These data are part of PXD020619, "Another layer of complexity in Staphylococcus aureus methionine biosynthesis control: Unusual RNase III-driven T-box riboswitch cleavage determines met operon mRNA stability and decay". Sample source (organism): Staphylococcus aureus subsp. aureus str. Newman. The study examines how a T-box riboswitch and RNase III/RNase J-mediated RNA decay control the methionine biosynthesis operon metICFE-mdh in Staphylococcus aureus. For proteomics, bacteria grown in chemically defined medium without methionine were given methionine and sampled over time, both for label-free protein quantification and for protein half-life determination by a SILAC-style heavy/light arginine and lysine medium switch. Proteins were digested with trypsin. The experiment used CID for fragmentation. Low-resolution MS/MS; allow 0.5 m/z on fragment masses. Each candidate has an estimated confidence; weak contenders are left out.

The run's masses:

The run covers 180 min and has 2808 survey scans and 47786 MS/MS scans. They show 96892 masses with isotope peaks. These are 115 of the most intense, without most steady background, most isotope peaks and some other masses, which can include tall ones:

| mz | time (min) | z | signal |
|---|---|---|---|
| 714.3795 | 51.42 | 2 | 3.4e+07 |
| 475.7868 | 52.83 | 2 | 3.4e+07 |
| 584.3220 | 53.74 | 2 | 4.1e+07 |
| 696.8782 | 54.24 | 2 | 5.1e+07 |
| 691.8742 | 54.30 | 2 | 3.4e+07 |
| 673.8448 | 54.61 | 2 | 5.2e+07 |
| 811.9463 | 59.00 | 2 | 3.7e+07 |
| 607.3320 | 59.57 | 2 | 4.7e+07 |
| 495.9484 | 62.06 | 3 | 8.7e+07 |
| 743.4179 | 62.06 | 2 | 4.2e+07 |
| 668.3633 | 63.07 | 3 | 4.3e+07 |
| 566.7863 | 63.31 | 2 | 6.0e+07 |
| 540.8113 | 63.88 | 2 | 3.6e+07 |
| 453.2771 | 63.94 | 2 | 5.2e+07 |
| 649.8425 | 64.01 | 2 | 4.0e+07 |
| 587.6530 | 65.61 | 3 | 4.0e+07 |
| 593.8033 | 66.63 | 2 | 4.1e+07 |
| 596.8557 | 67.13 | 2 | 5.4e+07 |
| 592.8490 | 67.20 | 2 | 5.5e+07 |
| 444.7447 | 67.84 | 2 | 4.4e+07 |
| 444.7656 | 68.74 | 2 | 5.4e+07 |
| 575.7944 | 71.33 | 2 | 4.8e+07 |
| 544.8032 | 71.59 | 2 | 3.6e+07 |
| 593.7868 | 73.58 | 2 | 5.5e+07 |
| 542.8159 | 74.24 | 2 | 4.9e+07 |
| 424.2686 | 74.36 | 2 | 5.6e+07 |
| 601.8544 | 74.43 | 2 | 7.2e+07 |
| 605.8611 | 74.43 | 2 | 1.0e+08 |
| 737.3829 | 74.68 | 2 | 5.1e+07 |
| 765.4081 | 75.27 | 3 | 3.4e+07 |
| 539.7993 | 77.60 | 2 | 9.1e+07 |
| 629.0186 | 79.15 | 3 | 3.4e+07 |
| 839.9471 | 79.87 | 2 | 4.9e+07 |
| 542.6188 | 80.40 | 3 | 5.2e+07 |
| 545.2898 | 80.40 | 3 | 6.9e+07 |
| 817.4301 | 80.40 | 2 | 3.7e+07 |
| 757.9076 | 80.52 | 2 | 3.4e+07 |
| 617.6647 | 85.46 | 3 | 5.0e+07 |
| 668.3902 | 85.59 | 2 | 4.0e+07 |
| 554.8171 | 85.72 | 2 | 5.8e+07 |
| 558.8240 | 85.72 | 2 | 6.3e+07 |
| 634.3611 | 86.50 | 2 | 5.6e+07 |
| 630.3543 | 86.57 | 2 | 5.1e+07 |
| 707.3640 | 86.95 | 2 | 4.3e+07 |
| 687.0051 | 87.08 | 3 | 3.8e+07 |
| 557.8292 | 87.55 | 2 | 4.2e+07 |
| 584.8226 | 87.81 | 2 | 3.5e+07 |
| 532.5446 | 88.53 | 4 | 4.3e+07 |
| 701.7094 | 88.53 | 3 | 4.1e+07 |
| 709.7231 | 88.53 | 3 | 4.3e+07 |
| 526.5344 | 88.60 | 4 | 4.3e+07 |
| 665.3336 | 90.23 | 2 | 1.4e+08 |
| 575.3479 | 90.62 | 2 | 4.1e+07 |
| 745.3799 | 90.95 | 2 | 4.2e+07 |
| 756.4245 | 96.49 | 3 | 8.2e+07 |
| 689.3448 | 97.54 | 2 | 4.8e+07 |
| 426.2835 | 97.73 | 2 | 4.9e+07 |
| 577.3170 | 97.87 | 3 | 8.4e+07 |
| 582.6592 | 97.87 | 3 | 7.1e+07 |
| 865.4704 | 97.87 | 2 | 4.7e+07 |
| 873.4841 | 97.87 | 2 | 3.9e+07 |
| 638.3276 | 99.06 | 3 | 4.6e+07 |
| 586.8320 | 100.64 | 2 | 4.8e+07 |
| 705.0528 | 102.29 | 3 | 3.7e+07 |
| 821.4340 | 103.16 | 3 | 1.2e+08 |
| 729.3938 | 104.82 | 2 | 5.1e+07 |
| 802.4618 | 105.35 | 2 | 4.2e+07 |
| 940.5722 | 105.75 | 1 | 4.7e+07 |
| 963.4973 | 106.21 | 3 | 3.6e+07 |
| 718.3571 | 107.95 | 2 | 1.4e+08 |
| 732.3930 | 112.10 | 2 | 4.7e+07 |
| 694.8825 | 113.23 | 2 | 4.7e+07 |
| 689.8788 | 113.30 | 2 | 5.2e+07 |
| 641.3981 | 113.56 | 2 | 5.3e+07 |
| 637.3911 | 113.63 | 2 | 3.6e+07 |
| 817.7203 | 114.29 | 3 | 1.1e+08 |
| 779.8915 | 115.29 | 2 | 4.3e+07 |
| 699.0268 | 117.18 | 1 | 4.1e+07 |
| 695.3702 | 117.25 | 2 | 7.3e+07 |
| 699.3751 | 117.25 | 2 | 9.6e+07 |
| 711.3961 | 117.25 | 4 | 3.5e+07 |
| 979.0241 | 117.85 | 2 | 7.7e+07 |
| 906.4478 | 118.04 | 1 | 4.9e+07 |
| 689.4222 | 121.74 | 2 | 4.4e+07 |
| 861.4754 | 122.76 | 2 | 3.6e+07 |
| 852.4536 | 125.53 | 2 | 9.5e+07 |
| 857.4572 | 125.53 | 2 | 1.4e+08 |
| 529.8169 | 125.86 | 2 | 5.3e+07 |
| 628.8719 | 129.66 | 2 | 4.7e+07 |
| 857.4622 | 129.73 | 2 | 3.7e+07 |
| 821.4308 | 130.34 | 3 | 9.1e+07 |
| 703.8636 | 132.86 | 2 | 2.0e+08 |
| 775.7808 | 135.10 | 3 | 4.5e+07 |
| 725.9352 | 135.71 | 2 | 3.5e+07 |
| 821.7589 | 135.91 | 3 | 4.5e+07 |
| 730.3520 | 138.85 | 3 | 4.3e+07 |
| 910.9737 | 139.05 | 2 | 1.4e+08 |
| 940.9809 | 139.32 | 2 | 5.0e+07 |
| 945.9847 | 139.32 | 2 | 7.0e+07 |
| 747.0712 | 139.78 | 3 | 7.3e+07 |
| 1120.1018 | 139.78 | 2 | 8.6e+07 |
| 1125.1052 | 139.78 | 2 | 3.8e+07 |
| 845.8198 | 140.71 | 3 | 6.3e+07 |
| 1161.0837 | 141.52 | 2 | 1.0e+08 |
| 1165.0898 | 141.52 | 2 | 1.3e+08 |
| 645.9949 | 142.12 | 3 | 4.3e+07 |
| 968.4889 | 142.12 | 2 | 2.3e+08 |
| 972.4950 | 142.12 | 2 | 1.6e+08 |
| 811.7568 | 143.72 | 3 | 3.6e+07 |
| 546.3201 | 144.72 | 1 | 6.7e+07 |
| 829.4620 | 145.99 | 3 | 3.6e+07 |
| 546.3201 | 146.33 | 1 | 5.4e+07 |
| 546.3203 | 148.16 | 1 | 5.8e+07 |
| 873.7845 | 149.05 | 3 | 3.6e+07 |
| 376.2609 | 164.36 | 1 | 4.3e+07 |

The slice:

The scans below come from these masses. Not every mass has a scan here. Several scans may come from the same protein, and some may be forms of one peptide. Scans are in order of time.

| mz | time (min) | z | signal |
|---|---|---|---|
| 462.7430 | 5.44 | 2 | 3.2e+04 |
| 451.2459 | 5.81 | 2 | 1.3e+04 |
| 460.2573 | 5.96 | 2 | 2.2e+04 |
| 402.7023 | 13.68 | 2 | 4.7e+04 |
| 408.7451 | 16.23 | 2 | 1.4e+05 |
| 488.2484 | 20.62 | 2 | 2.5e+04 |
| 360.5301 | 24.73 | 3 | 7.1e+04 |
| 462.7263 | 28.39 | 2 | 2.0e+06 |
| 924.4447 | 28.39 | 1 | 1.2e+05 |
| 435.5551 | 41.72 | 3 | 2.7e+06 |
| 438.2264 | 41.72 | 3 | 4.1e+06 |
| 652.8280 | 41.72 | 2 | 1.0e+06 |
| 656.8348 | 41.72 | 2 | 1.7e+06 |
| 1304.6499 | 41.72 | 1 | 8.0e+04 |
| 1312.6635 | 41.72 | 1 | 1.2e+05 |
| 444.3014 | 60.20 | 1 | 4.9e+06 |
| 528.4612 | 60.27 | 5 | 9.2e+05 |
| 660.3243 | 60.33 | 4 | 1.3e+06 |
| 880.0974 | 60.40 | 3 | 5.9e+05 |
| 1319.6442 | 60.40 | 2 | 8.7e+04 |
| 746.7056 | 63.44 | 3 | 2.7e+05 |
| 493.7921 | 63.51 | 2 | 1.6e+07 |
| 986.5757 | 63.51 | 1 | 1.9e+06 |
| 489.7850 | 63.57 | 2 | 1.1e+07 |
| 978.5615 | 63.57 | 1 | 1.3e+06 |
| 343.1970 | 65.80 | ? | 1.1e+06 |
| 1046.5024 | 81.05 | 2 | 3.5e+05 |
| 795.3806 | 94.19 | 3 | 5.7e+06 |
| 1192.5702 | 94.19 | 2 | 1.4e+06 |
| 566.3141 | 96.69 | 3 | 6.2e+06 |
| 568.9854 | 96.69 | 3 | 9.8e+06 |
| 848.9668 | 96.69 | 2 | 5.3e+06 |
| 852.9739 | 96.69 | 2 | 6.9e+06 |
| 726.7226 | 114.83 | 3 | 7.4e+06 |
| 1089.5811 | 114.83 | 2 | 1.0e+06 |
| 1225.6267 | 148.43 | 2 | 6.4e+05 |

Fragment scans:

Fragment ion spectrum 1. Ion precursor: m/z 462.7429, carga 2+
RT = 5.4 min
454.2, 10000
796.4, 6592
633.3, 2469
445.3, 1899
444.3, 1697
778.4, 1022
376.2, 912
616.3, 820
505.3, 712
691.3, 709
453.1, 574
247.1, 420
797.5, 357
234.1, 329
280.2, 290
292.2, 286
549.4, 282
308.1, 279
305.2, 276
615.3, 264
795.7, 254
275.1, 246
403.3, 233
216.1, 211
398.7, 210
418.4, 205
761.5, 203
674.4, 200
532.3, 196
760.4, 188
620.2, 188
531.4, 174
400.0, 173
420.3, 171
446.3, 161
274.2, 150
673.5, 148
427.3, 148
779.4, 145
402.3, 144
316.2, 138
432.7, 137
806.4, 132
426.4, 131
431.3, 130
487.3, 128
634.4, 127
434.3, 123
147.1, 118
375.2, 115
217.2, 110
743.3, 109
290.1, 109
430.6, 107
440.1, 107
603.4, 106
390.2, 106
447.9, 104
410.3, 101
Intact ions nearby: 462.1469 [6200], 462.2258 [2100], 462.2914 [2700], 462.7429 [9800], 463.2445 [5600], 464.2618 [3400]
Matched peaks:
y2 +SK	234.1
y3 +A	305.2
y4 +A	376.2
y5 +E	505.3
y6 +Q	633.3
y7 +Y	796.4
y7²⁺	398.7
b2 +KY	292.2
b4 +QE	549.4
b6 +AA	691.3
b7 +S	778.4
y2-H2O	216.1
y6-H2O	615.3
y6-NH3	616.3
b2-NH3	275.1
b3-NH3	403.3
b6-NH3	674.4
b7-NH3	761.5
parent-H2O²⁺	454.2
y6 M+1	634.4
y7 M+1	797.5
Best match: KYQEAASK 99%
Source protein: Large ribosomal subunit protein uL1 (rplA, A6QEJ0)

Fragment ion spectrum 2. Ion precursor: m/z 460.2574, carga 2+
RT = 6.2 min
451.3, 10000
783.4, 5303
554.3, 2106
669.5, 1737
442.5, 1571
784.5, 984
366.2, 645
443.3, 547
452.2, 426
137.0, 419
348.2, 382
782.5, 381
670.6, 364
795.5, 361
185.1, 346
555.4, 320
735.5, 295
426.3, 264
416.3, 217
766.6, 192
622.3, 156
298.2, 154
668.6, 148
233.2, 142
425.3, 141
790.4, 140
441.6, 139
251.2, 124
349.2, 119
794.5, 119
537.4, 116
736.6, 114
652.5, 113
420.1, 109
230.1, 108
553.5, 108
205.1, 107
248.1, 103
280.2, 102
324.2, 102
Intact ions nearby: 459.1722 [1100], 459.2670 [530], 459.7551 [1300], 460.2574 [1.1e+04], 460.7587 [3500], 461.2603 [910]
Matched peaks:
y1 +R[Label:13C(6)15N(4)]	185.1
y3 +QI	426.3
y4 +Q	554.3
y5 +D	669.5
y6 +N	783.4
b3 +K[Label:13C(6)15N(2)]ND	366.2
b6 +QQI	735.5
b3-H2O	348.2
parent-H2O²⁺	451.3
y4 M+1	555.4
y5 M+1	670.6
b6 M+1	736.6
y6 M+1	784.5
Best match: K[Label:13C(6)15N(2)]NDQQIR[Label:13C(6)15N(4)] 99%
Source protein: Large ribosomal subunit protein uL1 (rplA, A6QEJ0)

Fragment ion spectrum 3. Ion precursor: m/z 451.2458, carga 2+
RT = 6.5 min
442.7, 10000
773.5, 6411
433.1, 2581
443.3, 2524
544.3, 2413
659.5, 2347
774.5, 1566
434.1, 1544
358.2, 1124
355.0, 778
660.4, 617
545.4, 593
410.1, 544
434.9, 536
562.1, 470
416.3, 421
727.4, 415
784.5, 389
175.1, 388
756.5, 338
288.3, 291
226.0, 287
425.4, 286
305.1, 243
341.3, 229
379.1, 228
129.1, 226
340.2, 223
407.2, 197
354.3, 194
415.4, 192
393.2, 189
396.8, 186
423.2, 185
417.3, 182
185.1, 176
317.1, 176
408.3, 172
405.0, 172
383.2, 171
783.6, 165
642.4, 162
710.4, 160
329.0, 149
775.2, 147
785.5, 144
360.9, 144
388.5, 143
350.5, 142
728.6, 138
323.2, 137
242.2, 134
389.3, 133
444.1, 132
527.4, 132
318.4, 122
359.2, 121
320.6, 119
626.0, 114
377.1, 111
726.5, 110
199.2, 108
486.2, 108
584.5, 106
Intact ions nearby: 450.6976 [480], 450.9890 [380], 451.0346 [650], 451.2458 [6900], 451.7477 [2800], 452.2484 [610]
Matched peaks:
y1 +R	175.1
y2 +I	288.3
y3 +Q	416.3
y4 +Q	544.3
y5 +D	659.5
y6 +N	773.5
b3 +KND	358.2
b6 +QQI	727.4
y6-NH3	756.5
b2-NH3	226.0
b3-H2O	340.2
b3-NH3	341.3
parent-H2O²⁺	442.7
b3 M+1	359.2
y4 M+1	545.4
y5 M+1	660.4
b6 M+1	728.6
y6 M+1	774.5
Best match: KNDQQIR 99%
Source protein: Large ribosomal subunit protein uL1 (rplA, A6QEJ0)

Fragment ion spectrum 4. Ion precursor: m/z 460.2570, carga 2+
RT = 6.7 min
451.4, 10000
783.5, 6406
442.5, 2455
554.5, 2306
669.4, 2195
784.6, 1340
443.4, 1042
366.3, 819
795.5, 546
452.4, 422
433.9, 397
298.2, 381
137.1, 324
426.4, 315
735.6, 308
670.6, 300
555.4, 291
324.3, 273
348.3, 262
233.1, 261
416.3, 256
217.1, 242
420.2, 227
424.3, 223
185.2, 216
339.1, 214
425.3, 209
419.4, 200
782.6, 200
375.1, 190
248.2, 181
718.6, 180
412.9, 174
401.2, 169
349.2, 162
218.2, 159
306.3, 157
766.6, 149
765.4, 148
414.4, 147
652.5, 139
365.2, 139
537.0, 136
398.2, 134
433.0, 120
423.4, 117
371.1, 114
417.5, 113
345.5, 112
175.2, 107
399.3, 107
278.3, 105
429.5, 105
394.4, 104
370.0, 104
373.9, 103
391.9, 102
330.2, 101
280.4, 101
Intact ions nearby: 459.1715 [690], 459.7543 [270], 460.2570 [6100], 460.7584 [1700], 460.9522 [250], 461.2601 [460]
Same precursor as scan 2. Recurring here: that scan's b3, b6, y1, y3, y4, y5 and y6.
Matched peaks:
y1 +R[Label:13C(6)15N(4)]	185.2
y2 +I	298.2
y3 +Q	426.4
y4 +Q	554.5
y5 +D	669.4
y6 +N	783.5
b3 +K[Label:13C(6)15N(2)]ND	366.3
b6 +QQI	735.6
b2-H2O	233.1
b3-H2O	348.3
parent-H2O²⁺	451.4
y4 M+1	555.4
y5 M+1	670.6
y6 M+1	784.6
Best match: K[Label:13C(6)15N(2)]NDQQIR[Label:13C(6)15N(4)] 99%
Source protein: Large ribosomal subunit protein uL1 (rplA, A6QEJ0)

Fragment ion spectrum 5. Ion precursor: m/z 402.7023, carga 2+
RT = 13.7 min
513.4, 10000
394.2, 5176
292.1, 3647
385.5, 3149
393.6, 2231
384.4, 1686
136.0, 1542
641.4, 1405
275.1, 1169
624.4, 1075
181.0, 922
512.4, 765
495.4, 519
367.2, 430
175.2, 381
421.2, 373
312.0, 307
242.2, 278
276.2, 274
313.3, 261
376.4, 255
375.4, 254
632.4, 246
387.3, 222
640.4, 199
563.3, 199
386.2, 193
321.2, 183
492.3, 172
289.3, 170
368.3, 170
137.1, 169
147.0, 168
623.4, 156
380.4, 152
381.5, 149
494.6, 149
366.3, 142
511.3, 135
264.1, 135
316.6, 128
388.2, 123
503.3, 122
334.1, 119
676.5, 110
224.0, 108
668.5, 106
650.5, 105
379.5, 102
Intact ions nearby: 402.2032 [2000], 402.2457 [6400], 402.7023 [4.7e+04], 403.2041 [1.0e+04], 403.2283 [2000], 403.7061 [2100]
Matched peaks:
y2 +SK[Label:13C(6)15N(2)]	242.2
y3 +A	313.3
y4 +A	384.4
y5 +E	513.4
y6 +Q	641.4
b2 +YQ	292.1
b3 +E	421.2
y4-NH3	367.2
y5-H2O	495.4
y6-NH3	624.4
b2-NH3	275.1
b6-H2O	632.4
parent-H2O²⁺	393.6
Best match: YQEAASK[Label:13C(6)15N(2)] 99%
Source protein: Large ribosomal subunit protein uL1 (rplA, A6QEJ0)

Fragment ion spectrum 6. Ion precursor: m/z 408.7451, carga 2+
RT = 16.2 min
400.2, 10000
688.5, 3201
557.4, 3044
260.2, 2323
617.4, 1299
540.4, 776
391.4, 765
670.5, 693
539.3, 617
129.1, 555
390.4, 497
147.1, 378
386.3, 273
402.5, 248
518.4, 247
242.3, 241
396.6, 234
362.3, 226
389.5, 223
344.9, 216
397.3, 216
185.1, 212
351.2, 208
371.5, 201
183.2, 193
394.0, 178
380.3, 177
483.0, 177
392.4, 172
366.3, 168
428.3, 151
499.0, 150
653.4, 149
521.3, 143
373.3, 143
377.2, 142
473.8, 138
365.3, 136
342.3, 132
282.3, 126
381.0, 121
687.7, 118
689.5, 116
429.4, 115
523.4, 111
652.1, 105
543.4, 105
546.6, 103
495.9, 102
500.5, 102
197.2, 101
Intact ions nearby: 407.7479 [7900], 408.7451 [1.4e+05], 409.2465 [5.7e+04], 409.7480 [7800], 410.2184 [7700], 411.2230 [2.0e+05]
Matched peaks:
y1 +K	147.1
y2 +I	260.2
y4 +EE	518.4
y5 +V	617.4
y6 +A	688.5
y6²⁺	344.9
b5	557.4
y2-H2O	242.3
b5-H2O	539.3
b5-NH3	540.4
parent-H2O²⁺	400.2
y6 M+1	689.5
Best match: KAVEEIK 99%
Source protein: Large ribosomal subunit protein uL1 (rplA, A6QEJ0)

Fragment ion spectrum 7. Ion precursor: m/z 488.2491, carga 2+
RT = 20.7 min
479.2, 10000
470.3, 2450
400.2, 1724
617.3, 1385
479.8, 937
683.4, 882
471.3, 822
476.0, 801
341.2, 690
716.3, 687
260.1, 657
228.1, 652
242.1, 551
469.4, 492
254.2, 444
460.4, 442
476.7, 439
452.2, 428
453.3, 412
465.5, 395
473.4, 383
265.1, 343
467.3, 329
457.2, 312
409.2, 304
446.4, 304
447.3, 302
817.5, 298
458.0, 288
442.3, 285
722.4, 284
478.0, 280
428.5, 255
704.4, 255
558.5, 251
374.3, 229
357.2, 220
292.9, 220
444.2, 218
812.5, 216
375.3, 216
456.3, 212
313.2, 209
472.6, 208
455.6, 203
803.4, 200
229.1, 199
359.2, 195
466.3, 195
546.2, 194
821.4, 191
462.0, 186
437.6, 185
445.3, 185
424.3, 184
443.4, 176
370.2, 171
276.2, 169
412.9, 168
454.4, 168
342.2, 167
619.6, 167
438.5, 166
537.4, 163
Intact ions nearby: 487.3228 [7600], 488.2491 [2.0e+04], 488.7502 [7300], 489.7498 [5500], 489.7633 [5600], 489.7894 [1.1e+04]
Matched peaks:
y2 +VK[Label:13C(6)15N(2)]	254.2
y5 +TM[Oxidation]D	617.3
y6 +V	716.3
y7 +T	817.5
y7²⁺	409.2
b3 +TGT	260.1
b4 +V	359.2
b7 +TM[Oxidation]D	722.4
b8 +V	821.4
y7-H2O²⁺	400.2
b3-H2O	242.1
b4-H2O	341.2
b5-H2O	442.3
b8-H2O	803.4
parent-H2O²⁺	479.2
Best match: TGTVTM[Oxidation]DVK[Label:13C(6)15N(2)] 99%
Source protein: Large ribosomal subunit protein uL1 (rplA, A6QEJ0)

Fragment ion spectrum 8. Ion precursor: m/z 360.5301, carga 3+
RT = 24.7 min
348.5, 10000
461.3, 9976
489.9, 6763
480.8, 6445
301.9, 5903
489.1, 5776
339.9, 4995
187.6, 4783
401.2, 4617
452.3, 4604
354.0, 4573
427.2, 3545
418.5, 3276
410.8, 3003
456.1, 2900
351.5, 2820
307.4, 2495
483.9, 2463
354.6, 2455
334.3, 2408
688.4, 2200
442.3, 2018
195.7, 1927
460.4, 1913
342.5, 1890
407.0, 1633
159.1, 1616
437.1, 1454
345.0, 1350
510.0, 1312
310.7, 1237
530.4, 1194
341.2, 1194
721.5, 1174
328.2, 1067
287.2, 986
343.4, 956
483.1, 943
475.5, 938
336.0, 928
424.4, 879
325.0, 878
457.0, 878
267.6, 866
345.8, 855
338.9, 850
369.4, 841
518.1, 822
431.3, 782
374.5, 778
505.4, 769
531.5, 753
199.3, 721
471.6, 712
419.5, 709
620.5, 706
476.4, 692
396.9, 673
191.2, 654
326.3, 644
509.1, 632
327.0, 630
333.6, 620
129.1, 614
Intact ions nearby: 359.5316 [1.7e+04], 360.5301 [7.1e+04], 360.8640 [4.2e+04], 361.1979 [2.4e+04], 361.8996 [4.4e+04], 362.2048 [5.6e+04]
Matched peaks:
y3 +VKK	374.5
y3²⁺	187.6
y4 +D	489.1
y5 +M	620.5
y5²⁺	310.7
y6 +T	721.5
y7²⁺ +V	410.8
y8²⁺ +T	461.3
y9²⁺ +G	489.9
y9³⁺	327.0
b2 +TG	159.1
b5 +TVT	460.4
b7²⁺ +MD	354.0
y1-H2O	129.1
b4-H2O	341.2
parent-H2O³⁺	354.6
Best match: TGTVTMDVKK 99%
Source protein: Large ribosomal subunit protein uL1 (rplA, A6QEJ0)

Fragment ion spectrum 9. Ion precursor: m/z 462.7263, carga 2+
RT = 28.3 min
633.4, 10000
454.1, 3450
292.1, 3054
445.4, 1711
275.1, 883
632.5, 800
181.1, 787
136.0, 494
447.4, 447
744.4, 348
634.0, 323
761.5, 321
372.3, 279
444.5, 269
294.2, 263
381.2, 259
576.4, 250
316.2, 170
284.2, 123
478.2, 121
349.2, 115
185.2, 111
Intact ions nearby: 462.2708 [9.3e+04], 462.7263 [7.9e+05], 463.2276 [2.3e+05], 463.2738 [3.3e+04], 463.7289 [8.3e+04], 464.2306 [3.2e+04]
Matched peaks:
y1 +R[Label:13C(6)15N(4)]	185.2
y2 +V	284.2
y3 +Y	447.4
y4 +E	576.4
y5 +G	633.4
y6 +Q	761.5
y6²⁺	381.2
b2 +YQ	292.1
b3 +G	349.2
b4 +E	478.2
y6-NH3	744.4
y6-H2O²⁺	372.3
b2-NH3	275.1
parent-H2O²⁺	454.1
Best match: YQGEYVR[Label:13C(6)15N(4)] 99%
Source protein: Large ribosomal subunit protein uL6 (rplF, A6QJ77)

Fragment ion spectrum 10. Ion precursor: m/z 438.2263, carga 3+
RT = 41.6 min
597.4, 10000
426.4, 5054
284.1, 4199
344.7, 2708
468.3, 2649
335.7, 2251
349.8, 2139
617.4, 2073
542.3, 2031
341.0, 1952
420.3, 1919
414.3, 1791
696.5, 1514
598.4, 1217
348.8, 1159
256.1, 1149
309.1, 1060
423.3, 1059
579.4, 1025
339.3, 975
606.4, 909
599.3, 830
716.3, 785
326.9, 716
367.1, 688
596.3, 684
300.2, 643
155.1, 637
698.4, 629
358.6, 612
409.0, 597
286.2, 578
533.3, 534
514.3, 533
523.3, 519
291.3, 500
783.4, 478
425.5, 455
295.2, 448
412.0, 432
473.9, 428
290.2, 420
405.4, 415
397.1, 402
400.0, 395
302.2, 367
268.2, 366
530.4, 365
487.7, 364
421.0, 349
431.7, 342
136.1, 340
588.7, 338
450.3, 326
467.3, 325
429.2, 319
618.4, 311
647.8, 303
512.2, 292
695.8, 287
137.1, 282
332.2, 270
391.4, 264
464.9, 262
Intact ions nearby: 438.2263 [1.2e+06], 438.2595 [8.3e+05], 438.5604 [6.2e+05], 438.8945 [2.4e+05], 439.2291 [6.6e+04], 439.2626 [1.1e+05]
Matched peaks:
y1 +K[Label:13C(6)15N(2)]	155.1
y2 +I	268.2
y3 +A	339.3
y4 +E	468.3
y5 +E	597.4
y6 +V	696.5
y6²⁺	348.8
y7 +S	783.4
y8²⁺ +Y	473.9
y9²⁺ +H	542.3
y10²⁺ +Q	606.4
b3 +TQH	367.1
b4 +Y	530.4
b5 +S	617.4
b5²⁺	309.1
b6 +V	716.3
b7²⁺ +E	423.3
b8²⁺ +E	487.7
b9²⁺ +A	523.3
y4-H2O	450.3
b6-H2O	698.4
b6-H2O²⁺	349.8
b7-H2O²⁺	414.3
immonium Y	136.1
y5 M+1	598.4
b5 M+1	618.4
Best match: TQHYSVEEAIK[Label:13C(6)15N(2)] 99%
Source protein: Large ribosomal subunit protein uL1 (rplA, A6QEJ0)

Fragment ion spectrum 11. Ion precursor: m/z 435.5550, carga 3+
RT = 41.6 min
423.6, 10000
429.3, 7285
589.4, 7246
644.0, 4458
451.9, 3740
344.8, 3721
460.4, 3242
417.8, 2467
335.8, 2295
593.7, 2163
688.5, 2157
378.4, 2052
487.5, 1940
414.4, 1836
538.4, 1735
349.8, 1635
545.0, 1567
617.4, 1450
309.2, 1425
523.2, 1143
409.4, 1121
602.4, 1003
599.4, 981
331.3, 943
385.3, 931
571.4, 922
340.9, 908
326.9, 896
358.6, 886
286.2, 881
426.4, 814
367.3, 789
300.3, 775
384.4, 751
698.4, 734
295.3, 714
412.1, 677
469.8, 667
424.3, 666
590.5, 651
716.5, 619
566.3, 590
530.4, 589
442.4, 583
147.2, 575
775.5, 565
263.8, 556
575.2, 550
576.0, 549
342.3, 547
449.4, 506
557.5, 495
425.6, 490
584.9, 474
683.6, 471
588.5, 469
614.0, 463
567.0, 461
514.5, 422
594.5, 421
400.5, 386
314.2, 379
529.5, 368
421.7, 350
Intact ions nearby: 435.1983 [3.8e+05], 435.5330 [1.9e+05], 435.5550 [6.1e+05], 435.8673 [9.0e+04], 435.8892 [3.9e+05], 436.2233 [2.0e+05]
Against scan 10, this peptide measures about 8.01 Da lighter. The peaks in common include scan 10's b3, b4, b5, b5²⁺, b6, b7²⁺ and b9²⁺. Moved by the same mass: scan 10's y1 to 147.2, y3 to 331.3, y4 to 460.4, y5 to 589.4, y6 to 688.5.
Matched peaks:
y1 +K	147.2
y3 +AI	331.3
y4 +E	460.4
y5 +E	589.4
y5²⁺	295.3
y6 +V	688.5
y6²⁺	344.8
y7 +S	775.5
y8²⁺ +Y	469.8
y9²⁺ +H	538.4
y10²⁺ +Q	602.4
b3 +TQH	367.3
b4 +Y	530.4
b5 +S	617.4
b5²⁺	309.2
b6 +V	716.5
b7²⁺ +E	423.6
b9²⁺ +EA	523.2
y4-H2O	442.4
y5-H2O²⁺	286.2
y6-H2O²⁺	335.8
b5-H2O	599.4
b6-H2O	698.4
b6-H2O²⁺	349.8
b7-H2O²⁺	414.4
y5 M+1	590.5
Best match: TQHYSVEEAIK 99%
Source protein: Large ribosomal subunit protein uL1 (rplA, A6QEJ0)

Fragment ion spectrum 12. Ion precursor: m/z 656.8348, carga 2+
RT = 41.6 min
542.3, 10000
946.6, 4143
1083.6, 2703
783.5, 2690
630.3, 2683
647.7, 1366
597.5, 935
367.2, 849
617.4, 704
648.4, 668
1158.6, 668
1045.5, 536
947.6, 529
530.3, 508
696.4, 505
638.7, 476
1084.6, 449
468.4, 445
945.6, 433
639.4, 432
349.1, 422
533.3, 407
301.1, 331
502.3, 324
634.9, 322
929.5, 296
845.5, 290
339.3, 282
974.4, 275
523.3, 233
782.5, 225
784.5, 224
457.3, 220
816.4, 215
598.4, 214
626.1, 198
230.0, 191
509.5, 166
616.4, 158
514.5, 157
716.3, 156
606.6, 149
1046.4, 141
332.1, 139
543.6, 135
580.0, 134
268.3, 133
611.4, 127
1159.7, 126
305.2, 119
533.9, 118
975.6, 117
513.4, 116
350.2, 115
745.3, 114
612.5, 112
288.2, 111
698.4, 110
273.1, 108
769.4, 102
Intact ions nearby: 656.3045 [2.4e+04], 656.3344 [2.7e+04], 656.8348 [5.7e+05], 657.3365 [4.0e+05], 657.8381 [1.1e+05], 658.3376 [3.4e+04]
The same neutral mass as scan 10, in a different charge state and at about the same time. Shared peaks include that scan's b4, b5, b9²⁺, y2, y4, y6, y7 and y9²⁺.
Matched peaks:
y2 +IK[Label:13C(6)15N(2)]	268.3
y4 +EA	468.4
y6 +VE	696.4
y7 +S	783.5
y8 +Y	946.6
y9 +H	1083.6
y9²⁺	542.3
b3 +TQH	367.2
b4 +Y	530.3
b5 +S	617.4
b7 +VE	845.5
b8 +E	974.4
b9 +A	1045.5
b9²⁺	523.3
b10 +I	1158.6
y8-NH3	929.5
a4	502.3
y5 or y10-H2O²⁺	597.5
parent-H2O²⁺	647.7
y7 M+1	784.5
y8 M+1	947.6
b8 M+1	975.6
b9 M+1	1046.4
y9 M+1	1084.6
b10 M+1	1159.7
Best match: TQHYSVEEAIK[Label:13C(6)15N(2)] 99%
Source protein: Large ribosomal subunit protein uL1 (rplA, A6QEJ0)

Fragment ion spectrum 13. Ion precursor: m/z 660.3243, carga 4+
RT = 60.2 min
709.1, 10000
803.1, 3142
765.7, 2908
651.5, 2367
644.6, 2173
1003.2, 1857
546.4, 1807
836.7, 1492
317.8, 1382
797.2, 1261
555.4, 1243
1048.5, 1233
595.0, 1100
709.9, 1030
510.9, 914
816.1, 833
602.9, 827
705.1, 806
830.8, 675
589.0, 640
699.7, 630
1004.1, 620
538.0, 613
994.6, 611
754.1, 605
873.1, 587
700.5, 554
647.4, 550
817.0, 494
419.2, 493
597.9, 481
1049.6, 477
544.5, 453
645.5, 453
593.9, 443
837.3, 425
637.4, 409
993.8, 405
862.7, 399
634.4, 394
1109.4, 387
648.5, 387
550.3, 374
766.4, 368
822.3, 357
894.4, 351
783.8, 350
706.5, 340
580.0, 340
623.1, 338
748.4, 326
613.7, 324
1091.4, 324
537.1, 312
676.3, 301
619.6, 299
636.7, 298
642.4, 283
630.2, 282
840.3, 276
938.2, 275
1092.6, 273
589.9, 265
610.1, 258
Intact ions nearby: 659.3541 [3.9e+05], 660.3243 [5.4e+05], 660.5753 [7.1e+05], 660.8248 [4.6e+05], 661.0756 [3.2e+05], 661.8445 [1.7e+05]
Matched peaks:
y3 +EDR	419.2
y5 +SK	634.4
y5²⁺	317.8
y10²⁺	595.0
y11²⁺ +V	644.6
y12²⁺ +E	709.1
y13²⁺ +I	765.7
y13³⁺	510.9
y14²⁺ +T	816.1
y15²⁺ +N	873.1
y20³⁺	803.1
b7	894.4
b9 +NT	1109.4
b9²⁺	555.4
b11²⁺ +IE	676.3
b17²⁺	1003.2
b9-H2O²⁺	546.4
y21³⁺ or y7	836.7
Best match: MTFKQEENTIEVVRPSDSKEDR 99%
Source protein: Large ribosomal subunit protein uL6 (rplF, A6QJ77)

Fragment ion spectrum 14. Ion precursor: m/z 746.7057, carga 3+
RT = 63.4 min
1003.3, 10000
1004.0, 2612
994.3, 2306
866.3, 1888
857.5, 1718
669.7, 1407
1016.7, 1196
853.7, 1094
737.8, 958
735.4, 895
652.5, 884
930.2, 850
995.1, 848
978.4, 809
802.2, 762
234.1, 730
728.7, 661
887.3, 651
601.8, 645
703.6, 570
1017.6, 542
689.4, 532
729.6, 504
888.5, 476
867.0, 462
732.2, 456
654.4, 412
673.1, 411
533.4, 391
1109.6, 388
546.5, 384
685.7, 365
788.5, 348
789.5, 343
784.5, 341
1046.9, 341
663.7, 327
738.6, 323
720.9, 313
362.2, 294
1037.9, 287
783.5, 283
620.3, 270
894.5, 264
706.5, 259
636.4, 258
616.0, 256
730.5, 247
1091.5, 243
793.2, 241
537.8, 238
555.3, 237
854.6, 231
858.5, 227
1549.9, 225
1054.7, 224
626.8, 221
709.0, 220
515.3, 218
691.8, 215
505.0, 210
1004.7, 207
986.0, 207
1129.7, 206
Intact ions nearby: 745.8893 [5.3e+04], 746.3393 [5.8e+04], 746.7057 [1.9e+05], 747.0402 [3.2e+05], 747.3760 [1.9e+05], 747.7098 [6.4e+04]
Against scan 13, the neutral mass is about 400.17 Da lighter. Shared peaks include that scan's b7, b9 and b9²⁺. Shifted by that mass, divided by the ion's charge: that scan's y5 to 234.1 (y2 here), y14²⁺ to 616.0 (y11²⁺ here), y15²⁺ to 673.1 (y12²⁺ here), y20³⁺ to 669.7 (y17³⁺ here).
Matched peaks:
y2 +SK	234.1
y5 +PSD	533.4
y6 +R	689.4
y7 +V	788.5
y9 +EV	1016.7
y10 +I	1129.7
y11²⁺ +T	616.0
y12²⁺ +N	673.1
y13²⁺ +E	737.8
y14²⁺ +E	802.2
y15²⁺ +Q	866.3
y16²⁺ +K	930.2
y17³⁺ +F	669.7
b5	636.4
b7 +EE	894.5
b9 +NT	1109.6
b9²⁺	555.3
b13	1549.9
b14²⁺ +R	853.7
y5-H2O	515.3
b3-H2O	362.2
b9-H2O	1091.5
b17²⁺ or y17²⁺	1003.3
y9 M+1	1017.6
Best match: MTFKQEENTIEVVRPSDSK 99%
Source protein: Large ribosomal subunit protein uL6 (rplF, A6QJ77)

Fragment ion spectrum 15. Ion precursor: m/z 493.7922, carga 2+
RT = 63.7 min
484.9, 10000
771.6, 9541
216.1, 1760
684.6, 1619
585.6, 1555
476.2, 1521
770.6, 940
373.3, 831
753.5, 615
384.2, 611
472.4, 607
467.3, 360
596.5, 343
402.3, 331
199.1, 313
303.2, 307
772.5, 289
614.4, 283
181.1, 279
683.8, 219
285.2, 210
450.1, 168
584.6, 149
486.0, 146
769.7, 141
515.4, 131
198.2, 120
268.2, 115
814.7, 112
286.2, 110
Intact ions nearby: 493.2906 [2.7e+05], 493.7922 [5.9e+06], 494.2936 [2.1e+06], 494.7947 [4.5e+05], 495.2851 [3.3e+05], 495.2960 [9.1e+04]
Matched peaks:
y3 +FAK[Label:13C(6)15N(2)]	373.3
y4 +V	472.4
y5 +L	585.6
y6 +V	684.6
y7 +S	771.6
b2 +SQ	216.1
b3 +S	303.2
b4 +V	402.3
b5 +L	515.4
b6 +V	614.4
y7-H2O	753.5
b2-H2O	198.2
b2-NH3	199.1
b3-H2O	285.2
b4-H2O	384.2
b6-H2O	596.5
parent-H2O²⁺	484.9
y7 M+1	772.5
Best match: SQSVLVFAK[Label:13C(6)15N(2)] 99%
Source protein: Large ribosomal subunit protein uL1 (rplA, A6QEJ0)

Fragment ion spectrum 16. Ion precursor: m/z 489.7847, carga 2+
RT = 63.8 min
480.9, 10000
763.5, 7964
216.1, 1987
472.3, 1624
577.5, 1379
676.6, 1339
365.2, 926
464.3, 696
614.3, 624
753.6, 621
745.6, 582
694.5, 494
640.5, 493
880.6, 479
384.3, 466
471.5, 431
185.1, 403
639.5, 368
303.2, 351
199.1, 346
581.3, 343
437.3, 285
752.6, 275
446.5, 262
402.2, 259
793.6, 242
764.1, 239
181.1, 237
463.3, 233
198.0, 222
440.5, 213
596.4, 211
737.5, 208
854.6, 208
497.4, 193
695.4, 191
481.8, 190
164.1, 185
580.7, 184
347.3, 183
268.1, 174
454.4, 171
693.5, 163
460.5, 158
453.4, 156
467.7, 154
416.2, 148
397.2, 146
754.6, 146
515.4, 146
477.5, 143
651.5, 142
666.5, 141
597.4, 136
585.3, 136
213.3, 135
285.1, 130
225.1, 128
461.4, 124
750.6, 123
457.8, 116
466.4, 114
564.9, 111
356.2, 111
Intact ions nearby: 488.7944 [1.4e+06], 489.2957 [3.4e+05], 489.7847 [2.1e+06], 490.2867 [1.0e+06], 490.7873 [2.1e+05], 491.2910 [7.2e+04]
Relative to scan 15, this peptide measures about 8.01 Da lighter. Shared peaks include scan 15's b2, b3, b4 and b6. Moved by the same mass: that scan's y3 to 365.2, y4 to 464.3, y5 to 577.5, y6 to 676.6, y7 to 763.5.
Matched peaks:
y3 +FAK	365.2
y4 +V	464.3
y5 +L	577.5
y6 +V	676.6
y7 +S	763.5
b2 +SQ	216.1
b3 +S	303.2
b4 +V	402.2
b6 +LV	614.3
y7-H2O	745.6
b2-H2O	198.0
b2-NH3	199.1
b4-H2O	384.3
b6-H2O	596.4
parent-H2O²⁺	480.9
Best match: SQSVLVFAK 99%
Source protein: Large ribosomal subunit protein uL1 (rplA, A6QEJ0)

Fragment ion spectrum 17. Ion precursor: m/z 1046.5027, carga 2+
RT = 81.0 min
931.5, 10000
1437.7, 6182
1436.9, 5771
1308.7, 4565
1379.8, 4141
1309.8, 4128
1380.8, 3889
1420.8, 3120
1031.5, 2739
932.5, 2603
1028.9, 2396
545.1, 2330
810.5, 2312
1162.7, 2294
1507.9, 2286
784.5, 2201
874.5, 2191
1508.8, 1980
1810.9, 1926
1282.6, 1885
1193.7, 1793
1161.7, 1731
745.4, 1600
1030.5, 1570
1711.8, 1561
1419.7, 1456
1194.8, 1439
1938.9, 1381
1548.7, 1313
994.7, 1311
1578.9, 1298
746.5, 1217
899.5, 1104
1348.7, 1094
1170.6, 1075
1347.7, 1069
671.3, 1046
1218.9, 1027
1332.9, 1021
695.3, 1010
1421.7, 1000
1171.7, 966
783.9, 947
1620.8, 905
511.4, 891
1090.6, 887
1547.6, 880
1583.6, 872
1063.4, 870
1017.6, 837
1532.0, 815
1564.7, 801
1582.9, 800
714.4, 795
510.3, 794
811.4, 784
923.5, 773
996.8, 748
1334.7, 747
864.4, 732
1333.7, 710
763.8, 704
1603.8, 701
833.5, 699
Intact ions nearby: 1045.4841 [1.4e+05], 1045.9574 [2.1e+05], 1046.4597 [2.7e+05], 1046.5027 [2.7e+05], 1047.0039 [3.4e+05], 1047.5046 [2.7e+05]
Matched peaks:
y7	874.5
y8 +G	931.5
y9 +V	1030.5
y10 +Y	1193.7
y11 +D	1308.7
y12 +A	1379.8
y13 +G	1436.9
y14 +A	1507.9
y15 +A	1578.9
b9	784.5
b10 +D	899.5
b12 +YV	1161.7
b14 +GE	1347.7
y13-NH3	1419.7
y8 M+1	932.5
y10 M+1	1194.8
y11 M+1	1309.8
b14 M+1	1348.7
y12 M+1	1380.8
y13 M+1	1437.7
y14 M+1	1508.8
Best match: IAEAEAAGADYVGEAEYVQK[Label:13C(6)15N(2)] 99%
Source protein: Large ribosomal subunit protein uL1 (rplA, A6QEJ0)

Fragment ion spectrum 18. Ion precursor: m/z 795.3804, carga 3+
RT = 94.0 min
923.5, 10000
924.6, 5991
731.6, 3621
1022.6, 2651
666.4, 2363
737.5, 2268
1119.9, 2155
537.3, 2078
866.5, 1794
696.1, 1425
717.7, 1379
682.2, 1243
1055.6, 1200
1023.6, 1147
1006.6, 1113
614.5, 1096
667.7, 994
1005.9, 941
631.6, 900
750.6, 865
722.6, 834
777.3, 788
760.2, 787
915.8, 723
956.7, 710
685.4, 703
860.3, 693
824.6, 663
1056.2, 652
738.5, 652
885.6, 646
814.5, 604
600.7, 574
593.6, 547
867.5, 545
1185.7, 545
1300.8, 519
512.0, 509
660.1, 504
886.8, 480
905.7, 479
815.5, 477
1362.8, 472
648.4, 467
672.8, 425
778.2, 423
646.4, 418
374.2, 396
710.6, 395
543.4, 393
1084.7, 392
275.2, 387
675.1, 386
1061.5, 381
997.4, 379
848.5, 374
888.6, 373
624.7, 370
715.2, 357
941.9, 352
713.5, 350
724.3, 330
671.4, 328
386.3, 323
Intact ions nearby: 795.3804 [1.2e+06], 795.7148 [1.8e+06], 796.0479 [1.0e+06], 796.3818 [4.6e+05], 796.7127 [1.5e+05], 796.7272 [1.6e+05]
Matched peaks:
y2 +QK	275.2
y3 +V	374.2
y4 +Y	537.3
y5 +E	666.4
y6 +A	737.5
y7 +E	866.5
y8 +G	923.5
y9 +V	1022.6
y9²⁺	512.0
y10 +Y	1185.7
y11 +D	1300.8
y14²⁺ +AGA	750.6
b6	614.5
b7 +A	685.4
b8 +E	814.5
b9 +A	885.6
b12 +AGA	1084.7
b14 +DY	1362.8
b14²⁺	682.2
b15²⁺ +V	731.6
b17²⁺ +GE	824.6
b20²⁺ +AEY	1005.9
b21²⁺ +V	1055.6
b22²⁺ +Q	1119.9
y5-H2O	648.4
y7-H2O	848.5
b15-H2O²⁺	722.6
a4	386.3
y6 M+1	738.5
y9 M+1	1023.6
Best match: GDKIAEAEAAGADYVGEAEYVQK 99%
Source protein: Large ribosomal subunit protein uL1 (rplA, A6QEJ0)

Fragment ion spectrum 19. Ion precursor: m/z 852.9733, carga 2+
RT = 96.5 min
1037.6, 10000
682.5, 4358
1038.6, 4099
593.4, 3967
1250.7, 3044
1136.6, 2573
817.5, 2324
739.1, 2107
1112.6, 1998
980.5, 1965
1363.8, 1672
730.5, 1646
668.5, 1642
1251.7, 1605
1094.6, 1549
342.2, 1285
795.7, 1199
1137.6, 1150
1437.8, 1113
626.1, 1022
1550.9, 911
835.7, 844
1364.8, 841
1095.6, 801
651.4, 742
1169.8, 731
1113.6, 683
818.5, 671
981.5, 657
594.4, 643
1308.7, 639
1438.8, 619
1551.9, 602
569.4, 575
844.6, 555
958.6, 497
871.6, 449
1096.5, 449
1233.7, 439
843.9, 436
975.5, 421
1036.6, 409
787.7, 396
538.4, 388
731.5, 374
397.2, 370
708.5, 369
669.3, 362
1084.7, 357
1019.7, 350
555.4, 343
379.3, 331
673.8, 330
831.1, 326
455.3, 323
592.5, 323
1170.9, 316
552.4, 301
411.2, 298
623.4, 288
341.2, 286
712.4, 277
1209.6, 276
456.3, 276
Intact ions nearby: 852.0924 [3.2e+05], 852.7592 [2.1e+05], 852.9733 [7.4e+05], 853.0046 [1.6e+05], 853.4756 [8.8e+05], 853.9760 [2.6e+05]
Matched peaks:
y3 +EIK[Label:13C(6)15N(2)]	397.2
y5 +PV	593.4
y6 +H	730.5
y7 +S	817.5
y8 +Y	980.5
y9 +G	1037.6
y10 +V	1136.6
y11 +N	1250.7
y11²⁺	626.1
y12 +L	1363.8
y12²⁺	682.5
y13²⁺ +I	739.1
y14²⁺ +L	795.7
b3 +DLI	342.2
b4 +L	455.3
b5 +N	569.4
b6 +V	668.5
b9 +GYS	975.5
b10 +H	1112.6
b11 +P	1209.6
b12 +V	1308.7
b13 +E	1437.8
b14 +I	1550.9
y3-H2O	379.3
y9-H2O	1019.7
y11-NH3	1233.7
b5-NH3	552.4
b6-NH3	651.4
b7-NH3	708.5
b8-NH3	871.6
b9-NH3	958.6
b10-H2O	1094.6
y5 M+1	594.4
b6 M+1	669.3
y6 M+1	731.5
y7 M+1	818.5
y8 M+1	981.5
y9 M+1	1038.6
b10 M+1	1113.6
y10 M+1	1137.6
y11 M+1	1251.7
y12 M+1	1364.8
b13 M+1	1438.8
b14 M+1	1551.9
Best match: DLILNVGYSHPVEIK[Label:13C(6)15N(2)] 99%
Source protein: Large ribosomal subunit protein uL6 (rplF, A6QJ77)

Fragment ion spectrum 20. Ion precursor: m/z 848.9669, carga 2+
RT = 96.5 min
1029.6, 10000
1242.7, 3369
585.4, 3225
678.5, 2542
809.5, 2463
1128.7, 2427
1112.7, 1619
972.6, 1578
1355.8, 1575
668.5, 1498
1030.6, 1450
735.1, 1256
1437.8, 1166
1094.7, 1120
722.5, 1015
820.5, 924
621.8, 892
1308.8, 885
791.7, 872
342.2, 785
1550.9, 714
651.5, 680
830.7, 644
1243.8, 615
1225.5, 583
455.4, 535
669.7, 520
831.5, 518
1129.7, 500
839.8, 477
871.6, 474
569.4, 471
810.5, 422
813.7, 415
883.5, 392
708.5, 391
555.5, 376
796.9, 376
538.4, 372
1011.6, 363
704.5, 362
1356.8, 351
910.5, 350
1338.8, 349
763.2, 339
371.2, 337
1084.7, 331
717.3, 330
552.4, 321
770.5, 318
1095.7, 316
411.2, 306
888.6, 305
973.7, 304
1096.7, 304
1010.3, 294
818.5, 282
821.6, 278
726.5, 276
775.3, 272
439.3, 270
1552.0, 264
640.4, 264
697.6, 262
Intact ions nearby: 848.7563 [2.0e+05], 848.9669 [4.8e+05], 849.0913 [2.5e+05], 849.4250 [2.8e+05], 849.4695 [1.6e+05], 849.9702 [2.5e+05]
Against scan 19, this peptide measures about 8.01 Da lighter. Shared peaks include that scan's b3, b4, b5, b6, b10, b12, b13 and b14. Shifted by that mass: scan 19's y5 to 585.4, y6 to 722.5, y7 to 809.5, y8 to 972.6, y9 to 1029.6.
Matched peaks:
y5	585.4
y6 +H	722.5
y7 +S	809.5
y8 +Y	972.6
y9 +G	1029.6
y10 +V	1128.7
y11 +N	1242.7
y11²⁺	621.8
y12 +L	1355.8
y12²⁺	678.5
y13²⁺ +I	735.1
y14²⁺ +L	791.7
b3 +DLI	342.2
b4 +L	455.4
b5 +N	569.4
b6 +V	668.5
b8 +GY	888.6
b10 +SH	1112.7
b12 +PV	1308.8
b13 +E	1437.8
b14 +I	1550.9
y3-H2O	371.2
y6-H2O	704.5
y9-H2O	1011.6
y12-NH3	1338.8
b5-NH3	552.4
b6-NH3	651.5
b7-NH3	708.5
b8-NH3	871.6
b10-H2O	1094.7
a6	640.4
a10	1084.7
y7 M+1	810.5
y8 M+1	973.7
y9 M+1	1030.6
y10 M+1	1129.7
y11 M+1	1243.8
y12 M+1	1356.8
b14 M+1	1552.0
Best match: DLILNVGYSHPVEIK 99%
Source protein: Large ribosomal subunit protein uL6 (rplF, A6QJ77)

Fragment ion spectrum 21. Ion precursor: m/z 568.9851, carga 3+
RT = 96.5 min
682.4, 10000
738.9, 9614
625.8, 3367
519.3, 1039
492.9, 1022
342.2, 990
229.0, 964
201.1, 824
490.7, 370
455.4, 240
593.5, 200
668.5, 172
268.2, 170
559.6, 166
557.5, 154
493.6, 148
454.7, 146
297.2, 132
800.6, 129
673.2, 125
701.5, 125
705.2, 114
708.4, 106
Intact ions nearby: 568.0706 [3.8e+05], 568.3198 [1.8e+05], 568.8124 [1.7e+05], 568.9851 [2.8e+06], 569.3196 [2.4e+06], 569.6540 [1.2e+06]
The same neutral mass as scan 19, at another charge and at about the same time. Recurring here: that scan's b3, b4, y11²⁺, y12²⁺ and y13²⁺.
Matched peaks:
y8²⁺	490.7
y9²⁺ +G	519.3
y11²⁺ +NV	625.8
y12²⁺ +L	682.4
y13²⁺ +I	738.9
y13³⁺	492.9
b2 +DL	229.0
b3 +I	342.2
b4 +L	455.4
a2	201.1
Best match: DLILNVGYSHPVEIK[Label:13C(6)15N(2)] 99%
Source protein: Large ribosomal subunit protein uL6 (rplF, A6QJ77)

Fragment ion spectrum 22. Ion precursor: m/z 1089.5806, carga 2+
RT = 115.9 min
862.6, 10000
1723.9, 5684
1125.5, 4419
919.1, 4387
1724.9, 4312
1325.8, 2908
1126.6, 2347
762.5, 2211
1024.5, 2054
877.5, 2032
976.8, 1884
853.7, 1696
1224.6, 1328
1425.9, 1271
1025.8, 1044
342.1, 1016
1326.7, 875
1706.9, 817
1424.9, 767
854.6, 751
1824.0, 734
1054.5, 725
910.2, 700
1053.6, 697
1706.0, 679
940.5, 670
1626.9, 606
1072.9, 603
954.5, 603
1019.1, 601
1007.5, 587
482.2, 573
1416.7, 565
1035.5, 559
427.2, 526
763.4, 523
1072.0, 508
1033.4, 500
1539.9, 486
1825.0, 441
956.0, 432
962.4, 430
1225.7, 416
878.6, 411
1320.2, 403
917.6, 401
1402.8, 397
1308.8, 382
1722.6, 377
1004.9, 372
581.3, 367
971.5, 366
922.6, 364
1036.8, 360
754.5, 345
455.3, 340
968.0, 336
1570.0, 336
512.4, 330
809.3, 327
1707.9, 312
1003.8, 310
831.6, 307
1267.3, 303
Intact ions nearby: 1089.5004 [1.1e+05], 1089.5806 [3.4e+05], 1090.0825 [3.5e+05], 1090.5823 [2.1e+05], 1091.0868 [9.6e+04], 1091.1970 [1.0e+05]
Matched peaks:
y7	762.5
y8 +D	877.5
y9 +F	1024.5
y10 +T	1125.5
y11 +V	1224.6
y12 +T	1325.8
y13 +V	1424.9
y14 +D	1539.9
y15 +S	1626.9
y16 +P	1723.9
y16²⁺	862.6
y17²⁺ +I	919.1
y18²⁺ +D	976.8
b3 +IID	342.1
b4 +I	455.3
b7 +PSD	754.5
b9 +VT	954.5
b10 +V	1053.6
b13 +TFD	1416.7
b17	1824.0
y9-NH3	1007.5
y12-NH3	1308.8
y16-H2O	1706.0
b10-H2O	1035.5
b15-H2O	1570.0
a4	427.2
a10	1025.8
b8 or y16-H2O²⁺	853.7
b16-H2O or y16-NH3	1706.9
y7 M+1	763.4
y8 M+1	878.6
y10 M+1	1126.6
y11 M+1	1225.7
y12 M+1	1326.7
b17 M+1	1825.0
Best match: IIDIPSDVTVTFDGNHVTVK[Label:13C(6)15N(2)] 99%
Source protein: Large ribosomal subunit protein uL6 (rplF, A6QJ77)

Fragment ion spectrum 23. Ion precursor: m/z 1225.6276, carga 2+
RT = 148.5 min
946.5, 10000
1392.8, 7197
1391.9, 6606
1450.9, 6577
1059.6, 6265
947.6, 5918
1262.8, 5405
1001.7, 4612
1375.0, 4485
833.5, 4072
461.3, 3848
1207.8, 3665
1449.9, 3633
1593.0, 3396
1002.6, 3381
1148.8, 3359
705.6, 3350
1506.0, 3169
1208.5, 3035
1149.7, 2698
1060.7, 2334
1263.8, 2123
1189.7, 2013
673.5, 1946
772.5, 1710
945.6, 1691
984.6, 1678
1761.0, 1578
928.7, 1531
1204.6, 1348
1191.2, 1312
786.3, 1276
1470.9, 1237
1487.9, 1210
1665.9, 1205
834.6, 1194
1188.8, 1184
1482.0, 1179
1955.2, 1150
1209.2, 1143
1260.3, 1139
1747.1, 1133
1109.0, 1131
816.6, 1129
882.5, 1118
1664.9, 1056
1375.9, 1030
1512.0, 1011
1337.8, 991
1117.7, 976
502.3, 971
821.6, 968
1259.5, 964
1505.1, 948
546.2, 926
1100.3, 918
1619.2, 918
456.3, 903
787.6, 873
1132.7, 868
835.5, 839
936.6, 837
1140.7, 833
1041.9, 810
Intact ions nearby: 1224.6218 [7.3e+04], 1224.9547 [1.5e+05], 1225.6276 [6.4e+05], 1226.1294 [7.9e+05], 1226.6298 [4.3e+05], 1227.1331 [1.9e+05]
Matched peaks:
y6	673.5
y9 +NTL	1001.7
y10 +F	1148.8
y11 +N	1262.8
y12 +E	1391.9
y13 +I	1505.1
b4	461.3
b6 +DE	705.6
b7 +Q	833.5
b8 +L	946.5
b9 +I	1059.6
b10 +E	1188.8
b12 +NF	1449.9
b14 +NT	1664.9
y9-NH3	984.6
y13-NH3	1487.9
b15-NH3	1761.0
b7 M+1	834.6
b8 M+1	947.6
y9 M+1	1002.6
b9 M+1	1060.7
y10 M+1	1149.7
y11 M+1	1263.8
y12 M+1	1392.8
b14 M+1	1665.9
Best match: [Delta:H(2)C(2)]-VSFTDEQLIENFNTLQDVLAK 85%
Source protein: Large ribosomal subunit protein uL1 (rplA, A6QEJ0)

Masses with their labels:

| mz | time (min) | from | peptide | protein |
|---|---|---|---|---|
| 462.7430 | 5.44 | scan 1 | KYQEAASK | rplA |
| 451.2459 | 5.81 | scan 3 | KNDQQIR | rplA |
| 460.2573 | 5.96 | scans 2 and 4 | K[Label:13C(6)15N(2)]NDQQIR[Label:13C(6)15N(4)] | rplA |
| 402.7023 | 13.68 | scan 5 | YQEAASK[Label:13C(6)15N(2)] | rplA |
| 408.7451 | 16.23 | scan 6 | KAVEEIK | rplA |
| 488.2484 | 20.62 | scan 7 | TGTVTM[Oxidation]DVK[Label:13C(6)15N(2)] | rplA |
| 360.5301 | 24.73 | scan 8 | TGTVTMDVKK | rplA |
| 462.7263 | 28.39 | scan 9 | YQGEYVR[Label:13C(6)15N(4)] | rplF |
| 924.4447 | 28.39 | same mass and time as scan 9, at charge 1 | YQGEYVR[Label:13C(6)15N(4)] | rplF |
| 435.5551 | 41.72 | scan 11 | TQHYSVEEAIK | rplA |
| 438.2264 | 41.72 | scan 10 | TQHYSVEEAIK[Label:13C(6)15N(2)] | rplA |
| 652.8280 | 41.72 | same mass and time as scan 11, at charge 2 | TQHYSVEEAIK | rplA |
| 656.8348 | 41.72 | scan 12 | TQHYSVEEAIK[Label:13C(6)15N(2)] | rplA |
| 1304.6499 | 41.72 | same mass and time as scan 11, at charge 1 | TQHYSVEEAIK | rplA |
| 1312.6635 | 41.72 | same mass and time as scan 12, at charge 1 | TQHYSVEEAIK[Label:13C(6)15N(2)] | rplA |
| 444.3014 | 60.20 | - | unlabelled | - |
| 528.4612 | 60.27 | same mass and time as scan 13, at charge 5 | MTFKQEENTIEVVRPSDSKEDR | rplF |
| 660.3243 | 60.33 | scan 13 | MTFKQEENTIEVVRPSDSKEDR | rplF |
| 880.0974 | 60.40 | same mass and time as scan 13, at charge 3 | MTFKQEENTIEVVRPSDSKEDR | rplF |
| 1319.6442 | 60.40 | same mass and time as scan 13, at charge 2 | MTFKQEENTIEVVRPSDSKEDR | rplF |
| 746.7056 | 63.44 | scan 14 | MTFKQEENTIEVVRPSDSK | rplF |
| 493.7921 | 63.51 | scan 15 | SQSVLVFAK[Label:13C(6)15N(2)] | rplA |
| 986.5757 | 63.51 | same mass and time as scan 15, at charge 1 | SQSVLVFAK[Label:13C(6)15N(2)] | rplA |
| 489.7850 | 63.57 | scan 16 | SQSVLVFAK | rplA |
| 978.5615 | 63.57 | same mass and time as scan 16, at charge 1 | SQSVLVFAK | rplA |
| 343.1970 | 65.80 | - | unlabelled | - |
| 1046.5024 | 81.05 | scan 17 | IAEAEAAGADYVGEAEYVQK[Label:13C(6)15N(2)] | rplA |
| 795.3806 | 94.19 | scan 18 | GDKIAEAEAAGADYVGEAEYVQK | rplA |
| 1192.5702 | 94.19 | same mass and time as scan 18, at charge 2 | GDKIAEAEAAGADYVGEAEYVQK | rplA |
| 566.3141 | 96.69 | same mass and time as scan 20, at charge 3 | DLILNVGYSHPVEIK | rplF |
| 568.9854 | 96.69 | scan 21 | DLILNVGYSHPVEIK[Label:13C(6)15N(2)] | rplF |
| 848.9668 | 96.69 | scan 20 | DLILNVGYSHPVEIK | rplF |
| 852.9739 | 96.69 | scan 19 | DLILNVGYSHPVEIK[Label:13C(6)15N(2)] | rplF |
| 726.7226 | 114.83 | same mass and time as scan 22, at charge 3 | IIDIPSDVTVTFDGNHVTVK[Label:13C(6)15N(2)] | rplF |
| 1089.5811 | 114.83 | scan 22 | IIDIPSDVTVTFDGNHVTVK[Label:13C(6)15N(2)] | rplF |
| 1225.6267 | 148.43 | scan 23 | [Delta:H(2)C(2)]-VSFTDEQLIENFNTLQDVLAK | rplA |

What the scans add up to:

- Scans 1, 2, 3, 4, 5, 6, 7, 8, 10, 11, 12, 15, 16, 17, 18 and 23: 11 peptides of Large ribosomal subunit protein uL1 (rplA, A6QEJ0). These scans cover residues 7-14, 18-28, 54-60, 72-103, 142-157 and 178-198 of its 230 residues.
- Scans 9, 13, 14, 19, 20, 21 and 22: 5 peptides of Large ribosomal subunit protein uL6 (rplF, A6QJ77). These scans cover residues 8-27, 41-62, 102-116 and 164-170 of its 178 residues.